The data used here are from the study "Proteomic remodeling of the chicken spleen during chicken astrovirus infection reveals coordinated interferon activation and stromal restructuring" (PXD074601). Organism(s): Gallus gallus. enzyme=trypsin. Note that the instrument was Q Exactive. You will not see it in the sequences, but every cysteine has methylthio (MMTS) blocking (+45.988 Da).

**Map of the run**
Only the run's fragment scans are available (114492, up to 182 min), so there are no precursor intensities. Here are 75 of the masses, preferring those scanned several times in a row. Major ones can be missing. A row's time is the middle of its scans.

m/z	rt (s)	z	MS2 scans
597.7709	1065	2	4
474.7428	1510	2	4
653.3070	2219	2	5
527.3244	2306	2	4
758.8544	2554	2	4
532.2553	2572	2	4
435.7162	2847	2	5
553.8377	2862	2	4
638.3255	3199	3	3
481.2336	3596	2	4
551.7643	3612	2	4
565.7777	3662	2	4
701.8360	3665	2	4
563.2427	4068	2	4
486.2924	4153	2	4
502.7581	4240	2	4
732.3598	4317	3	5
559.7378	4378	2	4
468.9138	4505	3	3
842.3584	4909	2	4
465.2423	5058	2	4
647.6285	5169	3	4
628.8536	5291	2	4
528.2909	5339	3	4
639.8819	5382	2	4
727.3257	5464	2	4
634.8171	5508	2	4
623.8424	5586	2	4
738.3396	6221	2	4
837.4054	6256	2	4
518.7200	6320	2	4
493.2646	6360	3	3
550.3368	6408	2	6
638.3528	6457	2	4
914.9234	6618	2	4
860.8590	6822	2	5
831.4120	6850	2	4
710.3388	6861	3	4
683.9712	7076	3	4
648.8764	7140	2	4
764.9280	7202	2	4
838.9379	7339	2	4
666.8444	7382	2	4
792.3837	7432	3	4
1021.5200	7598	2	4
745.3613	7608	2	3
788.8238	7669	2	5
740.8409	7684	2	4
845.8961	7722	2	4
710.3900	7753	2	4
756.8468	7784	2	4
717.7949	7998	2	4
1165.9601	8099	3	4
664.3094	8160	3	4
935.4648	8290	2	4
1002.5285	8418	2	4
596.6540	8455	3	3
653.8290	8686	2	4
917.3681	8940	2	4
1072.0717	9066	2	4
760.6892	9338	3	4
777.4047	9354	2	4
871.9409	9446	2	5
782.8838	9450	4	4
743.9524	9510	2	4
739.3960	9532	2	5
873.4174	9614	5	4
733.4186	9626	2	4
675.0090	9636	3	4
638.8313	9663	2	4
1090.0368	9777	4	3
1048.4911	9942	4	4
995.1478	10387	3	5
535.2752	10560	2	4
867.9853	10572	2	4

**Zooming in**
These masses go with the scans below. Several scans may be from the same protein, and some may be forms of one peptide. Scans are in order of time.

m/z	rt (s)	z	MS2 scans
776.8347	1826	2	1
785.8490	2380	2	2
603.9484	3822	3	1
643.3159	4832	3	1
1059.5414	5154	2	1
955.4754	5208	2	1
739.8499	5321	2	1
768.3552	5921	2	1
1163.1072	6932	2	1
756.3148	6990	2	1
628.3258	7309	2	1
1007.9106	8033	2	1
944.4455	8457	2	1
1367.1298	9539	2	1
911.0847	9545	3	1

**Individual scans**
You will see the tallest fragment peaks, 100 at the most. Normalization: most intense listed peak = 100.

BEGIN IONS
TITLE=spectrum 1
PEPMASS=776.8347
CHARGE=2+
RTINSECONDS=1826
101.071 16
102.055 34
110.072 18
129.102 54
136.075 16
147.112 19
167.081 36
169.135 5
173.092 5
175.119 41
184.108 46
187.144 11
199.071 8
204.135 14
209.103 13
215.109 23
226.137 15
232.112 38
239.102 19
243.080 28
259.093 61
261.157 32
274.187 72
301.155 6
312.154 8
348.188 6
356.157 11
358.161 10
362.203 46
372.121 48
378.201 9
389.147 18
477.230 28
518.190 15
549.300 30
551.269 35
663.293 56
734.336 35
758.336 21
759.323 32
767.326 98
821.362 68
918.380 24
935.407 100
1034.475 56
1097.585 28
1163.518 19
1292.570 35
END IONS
Sequences that fit: {"QMEEVNSAGEDTGGK as its M+1 isotope": "99%"}
Protein: N-acylneuraminate cytidylyltransferase (CMAS, A0A8V0YDW2)
Ions assigned: y(1) (147.112), y(2) (204.135), y(3) (261.157), y(4) (362.203), y(5) (477.230), y(7) (663.293), y(8) (734.336), y(9) (821.362), y(10) (935.407), y(11) (1034.475), y(12) (1163.518), y(13) (1292.570), b(3) (389.147), b(4) (518.190), y(1)-H2O (129.102), y(10)-NH3 (918.380), b(2)-NH3 (243.080), b(3)-NH3 (372.121), a(1) (101.071), a(2) (232.112), precursor-H2O++ (767.326), internal EE (259.093), internal EEV (358.161), imm. E (102.055)

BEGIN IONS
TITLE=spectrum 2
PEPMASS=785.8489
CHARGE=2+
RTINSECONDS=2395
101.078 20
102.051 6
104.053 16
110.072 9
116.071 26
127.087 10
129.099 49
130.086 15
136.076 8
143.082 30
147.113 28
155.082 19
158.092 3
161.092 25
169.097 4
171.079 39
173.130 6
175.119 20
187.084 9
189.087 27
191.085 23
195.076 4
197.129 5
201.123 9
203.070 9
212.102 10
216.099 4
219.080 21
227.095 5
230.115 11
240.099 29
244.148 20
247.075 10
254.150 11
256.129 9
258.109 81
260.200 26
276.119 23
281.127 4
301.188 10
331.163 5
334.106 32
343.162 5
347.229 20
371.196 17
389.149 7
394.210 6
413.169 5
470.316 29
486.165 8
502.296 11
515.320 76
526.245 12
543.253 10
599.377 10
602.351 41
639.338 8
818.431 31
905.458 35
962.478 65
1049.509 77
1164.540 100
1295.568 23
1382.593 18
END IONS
Sequences that fit: {"STSMDSGSSESPASLK": "99%"}
Protein: Intersectin-1 (ITSN1, A0A8V0YF29)
Ions assigned: y(1) (147.113), y(2) (260.200), y(3) (347.229), y(5) (515.320), y(6) (602.351), y(8) (818.431), y(9) (905.458), y(10) (962.478), y(11) (1049.509), y(12) (1164.540), y(13) (1295.568), b(2) (189.087), b(3) (276.119), y(1)-NH3 (130.086), b(2)-H2O (171.079), b(3)-H2O (258.109), b(4)-H2O (389.149), a(2) (161.092), internal PA (169.097), internal SL-CO (173.130), internal SM-CO (191.085), internal SL (201.123), internal SM (219.080), internal MD (247.075), internal SPA (256.129), internal SMD (334.106), internal SPAS (343.162), imm. M (104.053)

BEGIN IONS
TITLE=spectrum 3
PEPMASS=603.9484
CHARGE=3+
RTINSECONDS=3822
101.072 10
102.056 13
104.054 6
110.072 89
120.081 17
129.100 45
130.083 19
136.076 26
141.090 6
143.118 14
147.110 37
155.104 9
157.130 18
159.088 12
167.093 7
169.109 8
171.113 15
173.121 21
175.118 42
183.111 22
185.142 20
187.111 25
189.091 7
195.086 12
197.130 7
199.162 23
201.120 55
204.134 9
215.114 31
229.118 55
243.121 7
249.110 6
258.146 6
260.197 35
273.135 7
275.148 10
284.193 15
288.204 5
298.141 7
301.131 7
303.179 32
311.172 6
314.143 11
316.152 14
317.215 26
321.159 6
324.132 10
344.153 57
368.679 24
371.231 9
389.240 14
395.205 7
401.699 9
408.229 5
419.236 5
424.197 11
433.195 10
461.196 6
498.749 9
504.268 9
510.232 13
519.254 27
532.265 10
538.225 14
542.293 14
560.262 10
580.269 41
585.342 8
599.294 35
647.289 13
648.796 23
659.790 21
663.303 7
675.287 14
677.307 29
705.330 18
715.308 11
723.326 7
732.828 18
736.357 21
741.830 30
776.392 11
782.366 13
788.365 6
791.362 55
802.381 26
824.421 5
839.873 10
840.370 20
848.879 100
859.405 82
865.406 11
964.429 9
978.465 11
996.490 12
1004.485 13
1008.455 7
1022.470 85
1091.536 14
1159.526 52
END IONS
Sequences that fit: {"IDVEGHHYGPWSEQR": "99%"}
Protein: glycerophosphocholine cholinephosphodiesterase (ENPP6, A0A8V0Y006)
Ions assigned: y(1) (175.118), y(2) (303.179), y(4) (519.254), y(5) (705.330), y(6) (802.381), y(6)++ (401.699), y(7) (859.405), y(8) (1022.470), y(9) (1159.526), y(9)++ (580.269), y(10)++ (648.796), y(11)++ (677.307), y(12)++ (741.830), y(13)++ (791.362), y(14)++ (848.879), b(2) (229.118), b(7) (788.365), b(9) (1008.455), y(12)-H2O++ (732.828), y(13)-H2O++ (782.366), y(14)-H2O++ (839.873), y(14)-NH3++ (840.370), a(2) (201.120), internal GH-CO (167.093), internal GH (195.086), internal HY-CO (273.135), internal HY (301.131), internal EGH (324.132), imm. Q (101.072), imm. E (102.056), imm. H (110.072), imm. Y (136.076)

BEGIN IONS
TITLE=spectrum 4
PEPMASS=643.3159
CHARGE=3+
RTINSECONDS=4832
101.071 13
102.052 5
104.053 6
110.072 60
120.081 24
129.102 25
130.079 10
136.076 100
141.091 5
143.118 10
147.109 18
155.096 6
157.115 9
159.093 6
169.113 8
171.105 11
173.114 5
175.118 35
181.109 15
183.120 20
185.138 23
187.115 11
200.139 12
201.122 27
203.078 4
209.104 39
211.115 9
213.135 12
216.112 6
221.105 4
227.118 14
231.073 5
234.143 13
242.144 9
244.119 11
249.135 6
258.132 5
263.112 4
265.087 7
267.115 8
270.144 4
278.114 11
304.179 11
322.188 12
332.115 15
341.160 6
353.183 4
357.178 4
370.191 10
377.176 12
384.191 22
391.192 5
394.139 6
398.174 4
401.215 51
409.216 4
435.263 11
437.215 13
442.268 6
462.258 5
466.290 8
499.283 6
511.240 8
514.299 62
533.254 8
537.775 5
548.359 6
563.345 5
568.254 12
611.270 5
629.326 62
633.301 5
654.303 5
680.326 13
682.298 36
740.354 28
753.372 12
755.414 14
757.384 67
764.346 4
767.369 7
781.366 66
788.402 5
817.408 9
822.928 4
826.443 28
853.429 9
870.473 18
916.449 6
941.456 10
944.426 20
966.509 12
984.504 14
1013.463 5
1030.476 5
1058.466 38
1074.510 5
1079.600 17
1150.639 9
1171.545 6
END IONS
Sequences that fit: {"AVEHMNVYNIQDIPER": "99%"}
Protein: glycerophosphocholine cholinephosphodiesterase (ENPP6, A0A8V0Y006)
Ions assigned: y(1) (175.118), y(3) (401.215), y(4) (514.299), y(5) (629.326), y(6) (757.384), y(7) (870.473), y(8) (984.504), b(4) (437.215), b(5) (568.254), b(6) (682.298), b(7) (781.366), b(7)++ (391.192), b(8) (944.426), b(9) (1058.466), b(10) (1171.545), y(3)-NH3 (384.191), y(4)-NH3++ (249.135), y(6)-NH3 (740.354), y(6)-H2O++ (370.191), y(7)-NH3 (853.429), y(8)-H2O (966.509), b(7)-NH3 (764.346), a(2) (143.118), a(6) (654.303), a(7) (753.372), a(9) (1030.476), internal YN (278.114), internal IQD (357.178), imm. Q (101.071), imm. M (104.053), imm. H (110.072), imm. Y (136.076)

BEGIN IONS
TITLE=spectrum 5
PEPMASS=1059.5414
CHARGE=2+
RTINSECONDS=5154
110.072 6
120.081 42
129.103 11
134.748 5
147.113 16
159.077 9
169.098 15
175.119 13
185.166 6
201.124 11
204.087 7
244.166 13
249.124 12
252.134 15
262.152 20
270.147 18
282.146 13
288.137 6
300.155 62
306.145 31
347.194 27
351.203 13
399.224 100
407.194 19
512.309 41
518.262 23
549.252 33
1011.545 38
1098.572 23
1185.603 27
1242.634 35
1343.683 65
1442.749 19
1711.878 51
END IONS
Sequences that fit: {"SAFTPATVTGSSPSPVLGQGEK": "99%"}
Protein: Intersectin-1 (ITSN1, A0A8V0YF29)
Ions assigned: y(1) (147.113), y(5) (518.262), y(10) (1011.545), y(11) (1098.572), y(12) (1185.603), y(13) (1242.634), y(14) (1343.683), y(15) (1442.749), y(18) (1711.878), b(2) (159.077), b(3) (306.145), b(4) (407.194), y(1)-H2O (129.103), b(3)-H2O (288.137), internal PA (169.098), internal TV (201.124), internal FT (249.124), internal TPA-H2O (252.134), internal TPA (270.147), internal PSP (282.146), imm. F (120.081)

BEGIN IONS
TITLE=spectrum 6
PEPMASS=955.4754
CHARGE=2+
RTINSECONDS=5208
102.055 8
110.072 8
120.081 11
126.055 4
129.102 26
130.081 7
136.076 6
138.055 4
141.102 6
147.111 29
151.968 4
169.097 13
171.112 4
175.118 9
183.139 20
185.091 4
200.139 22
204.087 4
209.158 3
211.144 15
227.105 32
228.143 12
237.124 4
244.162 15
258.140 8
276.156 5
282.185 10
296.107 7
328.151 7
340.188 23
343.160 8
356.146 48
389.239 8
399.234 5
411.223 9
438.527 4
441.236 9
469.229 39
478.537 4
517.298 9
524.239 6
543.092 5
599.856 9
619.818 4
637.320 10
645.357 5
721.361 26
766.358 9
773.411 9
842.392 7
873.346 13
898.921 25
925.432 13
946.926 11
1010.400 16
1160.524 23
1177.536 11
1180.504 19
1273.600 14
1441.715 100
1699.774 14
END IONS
Sequences that fit: {"LPEEPALEEEQQQLEK": "99%"}
Protein: Intersectin-1 (ITSN1, A0A8V0YF29)
Ions assigned: y(1) (147.111), y(2) (276.156), y(3) (389.239), y(4) (517.298), y(5) (645.357), y(6) (773.411), y(9) (1160.524), y(12) (1441.715), y(12)++ (721.361), y(14) (1699.774), y(15)++ (898.921), b(2) (211.144), b(3) (340.188), b(4) (469.229), b(6) (637.320), y(1)-H2O (129.102), y(2)-H2O (258.140), a(4) (441.236), internal PA-CO (141.102), internal PA (169.097), internal PE (227.105), internal PEE (356.146), internal EPAL (411.223), imm. E (102.055)

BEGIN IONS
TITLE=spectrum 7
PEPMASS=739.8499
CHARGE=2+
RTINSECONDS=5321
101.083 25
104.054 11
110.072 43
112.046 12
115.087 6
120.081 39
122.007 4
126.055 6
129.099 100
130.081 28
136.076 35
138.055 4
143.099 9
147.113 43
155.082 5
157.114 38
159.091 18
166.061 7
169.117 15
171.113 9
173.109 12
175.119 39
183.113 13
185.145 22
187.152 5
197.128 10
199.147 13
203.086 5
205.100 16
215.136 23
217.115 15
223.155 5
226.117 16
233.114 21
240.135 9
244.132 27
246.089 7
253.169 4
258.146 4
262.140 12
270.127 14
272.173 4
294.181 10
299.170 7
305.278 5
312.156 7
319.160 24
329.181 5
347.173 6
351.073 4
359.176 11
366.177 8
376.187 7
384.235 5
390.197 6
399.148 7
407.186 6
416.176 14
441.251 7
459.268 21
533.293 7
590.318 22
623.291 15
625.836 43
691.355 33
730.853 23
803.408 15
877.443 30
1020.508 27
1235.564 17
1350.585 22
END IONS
Sequences that fit: {"KDGDWWTGTLGDK": "99%"}
Protein: Intersectin-1 (ITSN1, A0A8V0YF29)
Ions assigned: y(1) (147.113), y(2) (262.140), y(3) (319.160), y(5) (533.293), y(6) (590.318), y(7) (691.355), y(8) (877.443), y(11) (1235.564), y(12) (1350.585), b(2) (244.132), b(4) (416.176), b(2)-H2O (226.117), b(4)-NH3 (399.148), precursor-H2O++ (730.853), internal GTLG (329.181), imm. W (159.091)

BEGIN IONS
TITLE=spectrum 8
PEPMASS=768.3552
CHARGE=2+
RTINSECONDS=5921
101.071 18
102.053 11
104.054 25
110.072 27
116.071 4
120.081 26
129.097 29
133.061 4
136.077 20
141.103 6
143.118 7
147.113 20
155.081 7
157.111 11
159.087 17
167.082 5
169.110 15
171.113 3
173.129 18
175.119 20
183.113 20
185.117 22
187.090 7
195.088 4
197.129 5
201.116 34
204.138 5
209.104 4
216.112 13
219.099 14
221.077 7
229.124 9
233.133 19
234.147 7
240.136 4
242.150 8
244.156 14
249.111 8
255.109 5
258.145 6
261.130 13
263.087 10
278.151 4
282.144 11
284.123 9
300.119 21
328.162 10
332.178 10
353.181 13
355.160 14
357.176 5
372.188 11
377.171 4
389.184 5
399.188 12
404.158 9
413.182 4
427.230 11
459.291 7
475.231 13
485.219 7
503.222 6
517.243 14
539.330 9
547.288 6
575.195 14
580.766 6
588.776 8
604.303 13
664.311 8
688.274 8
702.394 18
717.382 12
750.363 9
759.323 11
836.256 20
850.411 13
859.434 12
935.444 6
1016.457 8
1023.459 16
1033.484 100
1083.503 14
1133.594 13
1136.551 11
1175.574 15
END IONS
Sequences that fit: {"AGMSGVPADACALAQK": "75%", "other": "25%"}
Protein: N-acylneuraminate cytidylyltransferase (CMAS, A0A8V0YDW2), if the peptide is right
Ions assigned: y(1) (147.113), y(4) (459.291), y(7) (750.363), y(10) (1033.484), y(10)++ (517.243), b(5) (404.158), b(6) (503.222), y(2)-NH3 (258.145), y(10)-NH3 (1016.457), b(6)-H2O (485.219), a(2) (101.071), a(6) (475.231), internal PAD (284.123), internal PADA (355.160), internal PADACA (575.195), imm. M (104.054)

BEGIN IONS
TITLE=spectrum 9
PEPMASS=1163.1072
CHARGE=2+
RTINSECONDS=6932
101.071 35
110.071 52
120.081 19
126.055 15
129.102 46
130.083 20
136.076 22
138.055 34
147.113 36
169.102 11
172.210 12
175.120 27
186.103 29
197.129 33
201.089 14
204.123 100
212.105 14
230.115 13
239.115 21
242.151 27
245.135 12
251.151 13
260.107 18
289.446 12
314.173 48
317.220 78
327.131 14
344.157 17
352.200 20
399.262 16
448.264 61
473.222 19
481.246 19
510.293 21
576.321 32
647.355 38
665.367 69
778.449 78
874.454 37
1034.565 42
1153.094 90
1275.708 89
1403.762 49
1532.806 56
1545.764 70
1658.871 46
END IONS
Sequences that fit: {"IAEITHLQQQLQESQQMLGK as its M+2 isotope": "99%"}
Protein: Intersectin-1 (ITSN1, A0A8V0YF29)
Ions assigned: y(1) (147.113), y(3) (317.220), y(4) (448.264), y(5) (576.321), y(13) (1545.764), y(14) (1658.871), b(3) (314.173), b(6) (665.367), b(7) (778.449), b(9) (1034.565), b(11) (1275.708), b(12) (1403.762), b(13) (1532.806), b(15)++ (874.454), y(1)-H2O (129.102), b(5)-H2O (510.293), b(6)-H2O (647.355), precursor-H2O++ (1153.094), internal AE (201.089), internal TH (239.115), internal LQ (242.151), internal ML (245.135), internal HL (251.151), internal QM (260.107), internal SQQ (344.157), internal ITH (352.200), imm. Q (101.071), imm. H (110.071)

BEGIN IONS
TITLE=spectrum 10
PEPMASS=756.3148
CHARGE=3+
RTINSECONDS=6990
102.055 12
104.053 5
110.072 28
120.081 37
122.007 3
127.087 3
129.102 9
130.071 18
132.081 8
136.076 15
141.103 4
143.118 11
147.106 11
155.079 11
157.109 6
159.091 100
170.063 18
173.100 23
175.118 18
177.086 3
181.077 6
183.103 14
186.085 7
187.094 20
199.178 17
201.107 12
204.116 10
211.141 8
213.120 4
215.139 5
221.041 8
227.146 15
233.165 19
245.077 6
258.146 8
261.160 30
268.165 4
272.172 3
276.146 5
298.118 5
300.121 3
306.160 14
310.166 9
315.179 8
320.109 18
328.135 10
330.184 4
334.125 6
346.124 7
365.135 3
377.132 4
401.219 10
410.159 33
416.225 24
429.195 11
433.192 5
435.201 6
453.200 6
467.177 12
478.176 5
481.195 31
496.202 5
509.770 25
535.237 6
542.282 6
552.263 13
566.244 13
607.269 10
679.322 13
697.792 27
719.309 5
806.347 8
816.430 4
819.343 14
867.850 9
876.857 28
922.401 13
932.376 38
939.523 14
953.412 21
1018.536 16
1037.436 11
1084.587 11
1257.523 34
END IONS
Sequences that fit: {"EAWQN[+0.9840]GWHGYDNELMEMR": "90%"}
Protein: glycerophosphocholine cholinephosphodiesterase (ENPP6, A0A8V0Y006)
Ions assigned: y(1) (175.118), y(2) (306.160), y(3) (435.201), y(4) (566.244), y(5) (679.322), y(7) (922.401), y(8) (1037.436), y(10) (1257.523), y(11)++ (697.792), y(13)++ (819.343), y(14)++ (876.857), y(1)-H2O (157.109), y(7)-NH3++ (453.200), y(14)-H2O++ (867.850), y(15)-NH3++ (932.376), a(1) (102.055), imm. M (104.053), imm. H (110.072), imm. Y (136.076), imm. W (159.091)

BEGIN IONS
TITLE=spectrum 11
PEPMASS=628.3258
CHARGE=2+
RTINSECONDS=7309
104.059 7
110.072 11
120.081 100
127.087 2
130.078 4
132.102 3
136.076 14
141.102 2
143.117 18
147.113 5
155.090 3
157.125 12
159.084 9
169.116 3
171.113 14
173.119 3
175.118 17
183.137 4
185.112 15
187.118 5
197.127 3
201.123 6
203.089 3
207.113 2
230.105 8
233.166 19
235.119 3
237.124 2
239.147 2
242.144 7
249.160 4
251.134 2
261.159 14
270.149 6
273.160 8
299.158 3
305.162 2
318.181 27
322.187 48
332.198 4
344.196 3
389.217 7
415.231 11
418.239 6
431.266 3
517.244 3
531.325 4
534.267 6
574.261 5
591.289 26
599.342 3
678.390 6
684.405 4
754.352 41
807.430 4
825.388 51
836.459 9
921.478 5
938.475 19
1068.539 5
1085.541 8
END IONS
Sequences that fit: {"GIFLAYGPDFR": "99%"}
Protein: glycerophosphocholine cholinephosphodiesterase (ENPP6, A0A8V0Y006)
Ions assigned: y(1) (175.118), y(2) (322.187), y(4) (534.267), y(5) (591.289), y(6) (754.352), y(7) (825.388), y(8) (938.475), y(9) (1085.541), b(2) (171.113), b(3) (318.181), b(4) (431.266), y(2)-NH3 (305.162), y(4)-NH3 (517.244), y(5)-NH3 (574.261), a(2) (143.117), internal IF-CO (233.166), internal IF (261.159), internal FLA (332.198), imm. F (120.081), imm. Y (136.076)

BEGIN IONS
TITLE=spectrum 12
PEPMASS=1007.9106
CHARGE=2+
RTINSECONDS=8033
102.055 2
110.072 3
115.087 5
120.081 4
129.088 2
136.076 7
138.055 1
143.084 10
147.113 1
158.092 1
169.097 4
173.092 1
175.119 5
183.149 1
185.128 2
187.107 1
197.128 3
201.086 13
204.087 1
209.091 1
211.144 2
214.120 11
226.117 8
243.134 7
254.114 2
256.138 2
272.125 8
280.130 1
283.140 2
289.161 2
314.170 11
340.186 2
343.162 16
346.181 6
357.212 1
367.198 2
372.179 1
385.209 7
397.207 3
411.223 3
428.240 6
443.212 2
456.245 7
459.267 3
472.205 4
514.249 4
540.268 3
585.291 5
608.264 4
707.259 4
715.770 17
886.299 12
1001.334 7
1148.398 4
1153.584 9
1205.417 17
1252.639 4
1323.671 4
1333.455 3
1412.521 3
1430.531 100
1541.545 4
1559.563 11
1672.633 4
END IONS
Sequences that fit: {"AAAELEPQGFDCECLGGGR": "99%"}
Protein: 14 kDa phosphohistidine phosphatase (PHPT1, A0A8V1A8U1)
Ions assigned: y(1) (175.119), y(3) (289.161), y(4) (346.181), y(5) (459.267), y(6) (608.264), y(8) (886.299), y(9) (1001.334), y(10) (1148.398), y(11) (1205.417), y(12) (1333.455), y(13) (1430.531), y(13)++ (715.770), y(14) (1559.563), y(15) (1672.633), b(2) (143.084), b(3) (214.120), b(4) (343.162), b(5) (456.245), b(6) (585.291), y(1)-NH3 (158.092), y(13)-H2O (1412.521), y(13)-NH3++ (707.259), y(14)-H2O (1541.545), a(2) (115.087), internal AE-CO (173.092), internal AE (201.086), internal PQ (226.117), internal EL (243.134), internal AAE-H2O (254.114), internal AAE (272.125), internal PQG (283.140), internal AEL (314.170), internal LEP (340.186), internal ELE (372.179), internal AAEL (385.209), internal AELE (443.212), imm. E (102.055), imm. F (120.081)

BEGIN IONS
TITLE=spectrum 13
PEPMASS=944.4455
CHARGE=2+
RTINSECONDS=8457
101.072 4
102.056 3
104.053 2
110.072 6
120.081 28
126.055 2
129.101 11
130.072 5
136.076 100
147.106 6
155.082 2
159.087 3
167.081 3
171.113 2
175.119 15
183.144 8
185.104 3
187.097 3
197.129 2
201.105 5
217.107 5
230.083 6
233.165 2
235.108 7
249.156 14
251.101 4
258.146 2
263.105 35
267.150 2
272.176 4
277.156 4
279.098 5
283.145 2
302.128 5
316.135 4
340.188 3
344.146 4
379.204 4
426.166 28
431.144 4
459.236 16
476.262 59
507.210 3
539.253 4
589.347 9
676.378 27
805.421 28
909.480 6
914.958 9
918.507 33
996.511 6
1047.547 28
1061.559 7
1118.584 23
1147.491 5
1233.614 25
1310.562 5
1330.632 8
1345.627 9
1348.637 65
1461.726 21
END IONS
Sequences that fit: {"FDYIDDAELESLPGFR as its M+1 isotope": "99%"}
Protein: glycerophosphocholine cholinephosphodiesterase (ENPP6, A0A8V0Y006)
Ions assigned: y(1) (175.119), y(4) (476.262), y(5) (589.347), y(6) (676.378), y(7) (805.421), y(8) (918.507), y(9) (1047.547), y(10) (1118.584), y(11) (1233.614), y(12) (1348.637), y(13) (1461.726), b(2) (263.105), b(3) (426.166), b(4) (539.253), y(4)-NH3 (459.236), y(12)-H2O (1330.632), a(2) (235.108), internal PG (155.082), internal DY-CO (251.101), internal YI (277.156), internal DY (279.098), internal IDD (344.146), internal DDAE (431.144), internal DYID (507.210), imm. E (102.056), imm. F (120.081), imm. Y (136.076)

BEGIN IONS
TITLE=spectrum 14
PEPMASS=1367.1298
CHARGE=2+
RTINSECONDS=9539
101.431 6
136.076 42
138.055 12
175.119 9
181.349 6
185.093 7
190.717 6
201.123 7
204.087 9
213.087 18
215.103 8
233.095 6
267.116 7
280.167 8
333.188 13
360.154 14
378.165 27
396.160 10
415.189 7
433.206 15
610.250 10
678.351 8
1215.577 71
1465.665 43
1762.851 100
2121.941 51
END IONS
Sequences that fit: {"VDYMTPDFPSLSYPNYYTLMTGR as its M+2 isotope": "90%"}
Protein: glycerophosphocholine cholinephosphodiesterase (ENPP6, A0A8V0Y006)
Ions assigned: y(1) (175.119), y(3) (333.188), y(6) (678.351), y(10) (1215.577), y(12) (1465.665), y(15) (1762.851), b(2) (215.103), b(3) (378.165), b(5) (610.250), b(3)-H2O (360.154), internal PS (185.093), internal SL (201.123), internal PD (213.087), internal MT (233.095), internal YMT (396.160), imm. Y (136.076)

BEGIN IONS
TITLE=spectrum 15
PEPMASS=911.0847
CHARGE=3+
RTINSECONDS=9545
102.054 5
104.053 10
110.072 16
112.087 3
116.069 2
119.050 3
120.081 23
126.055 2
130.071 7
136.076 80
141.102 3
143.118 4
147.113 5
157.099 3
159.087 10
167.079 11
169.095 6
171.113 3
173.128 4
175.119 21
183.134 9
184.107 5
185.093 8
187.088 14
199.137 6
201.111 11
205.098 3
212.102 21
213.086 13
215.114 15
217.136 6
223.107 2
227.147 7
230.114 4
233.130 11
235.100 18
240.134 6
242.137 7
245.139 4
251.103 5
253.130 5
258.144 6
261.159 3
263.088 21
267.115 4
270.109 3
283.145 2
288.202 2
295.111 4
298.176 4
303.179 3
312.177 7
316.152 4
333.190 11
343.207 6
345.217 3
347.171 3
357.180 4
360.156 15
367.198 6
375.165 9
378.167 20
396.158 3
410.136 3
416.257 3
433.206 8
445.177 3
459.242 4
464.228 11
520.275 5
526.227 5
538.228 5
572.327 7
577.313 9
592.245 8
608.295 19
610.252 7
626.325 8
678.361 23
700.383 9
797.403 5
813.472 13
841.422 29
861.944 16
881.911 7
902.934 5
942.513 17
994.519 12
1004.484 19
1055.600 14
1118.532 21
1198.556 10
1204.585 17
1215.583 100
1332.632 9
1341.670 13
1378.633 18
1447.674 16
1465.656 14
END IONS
Sequences that fit: {"VDYMTPDFPSLSYPNYYTLMTGR": "99%"}
Protein: glycerophosphocholine cholinephosphodiesterase (ENPP6, A0A8V0Y006)
Ions assigned: y(1) (175.119), y(3) (333.190), y(4) (464.228), y(5) (577.313), y(6) (678.361), y(7) (841.422), y(8) (1004.484), y(9) (1118.532), y(10) (1215.583), y(10)++ (608.295), y(11) (1378.633), b(3) (378.167), b(5) (610.252), y(2)-NH3 (215.114), y(10)-NH3 (1198.556), y(12)-H2O (1447.674), b(3)-H2O (360.156), b(5)-H2O (592.245), internal PS-CO (157.099), internal PN-CO (184.107), internal PS (185.093), internal PN (212.102), internal PD (213.086), internal SY-CO (223.107), internal SY (251.103), internal YM-CO (267.115), internal YM (295.111), internal PSL (298.176), internal YPN (375.165), internal YMT (396.158), internal DYM (410.136), internal MTPD (445.177), internal YPNY (538.228), imm. M (104.053), imm. R-NH3 (112.087), imm. F (120.081), imm. Y (136.076)

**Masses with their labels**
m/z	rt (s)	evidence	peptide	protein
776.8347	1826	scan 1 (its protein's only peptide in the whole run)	QMEEVNSAGEDTGGK as its M+1 isotope	CMAS (rests on one peptide)
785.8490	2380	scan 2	STSMDSGSSESPASLK	ITSN1
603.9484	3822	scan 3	IDVEGHHYGPWSEQR	ENPP6
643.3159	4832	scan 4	AVEHMNVYNIQDIPER	ENPP6
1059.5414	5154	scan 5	SAFTPATVTGSSPSPVLGQGEK	ITSN1
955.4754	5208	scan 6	LPEEPALEEEQQQLEK	ITSN1
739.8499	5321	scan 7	KDGDWWTGTLGDK	ITSN1
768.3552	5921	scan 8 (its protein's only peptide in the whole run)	AGMSGVPADACALAQK (uncertain)	CMAS, if the peptide is right (rests on one peptide)
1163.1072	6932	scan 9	IAEITHLQQQLQESQQMLGK as its M+2 isotope	ITSN1
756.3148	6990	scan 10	EAWQN[+0.9840]GWHGYDNELMEMR	ENPP6
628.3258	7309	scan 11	GIFLAYGPDFR	ENPP6
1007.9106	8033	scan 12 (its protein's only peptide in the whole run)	AAAELEPQGFDCECLGGGR	PHPT1 (rests on one peptide)
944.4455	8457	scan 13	FDYIDDAELESLPGFR as its M+1 isotope	ENPP6
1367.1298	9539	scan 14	VDYMTPDFPSLSYPNYYTLMTGR as its M+2 isotope	ENPP6
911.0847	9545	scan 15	VDYMTPDFPSLSYPNYYTLMTGR	ENPP6

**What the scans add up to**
- Scans 2, 5, 6, 7 and 9: 5 peptides of Intersectin-1 (ITSN1, A0A8V0YF29). These scans cover residues 308-323, 500-519, 861-882, 946-961 and 1004-1016 of its 1674 residues.
- Scans 3, 4, 10, 11, 13, 14 and 15: 6 peptides of glycerophosphocholine cholinephosphodiesterase (ENPP6, A0A8V0Y006). These scans cover residues 27-42, 51-73, 183-197, 283-298 and 338-366 of its 433 residues.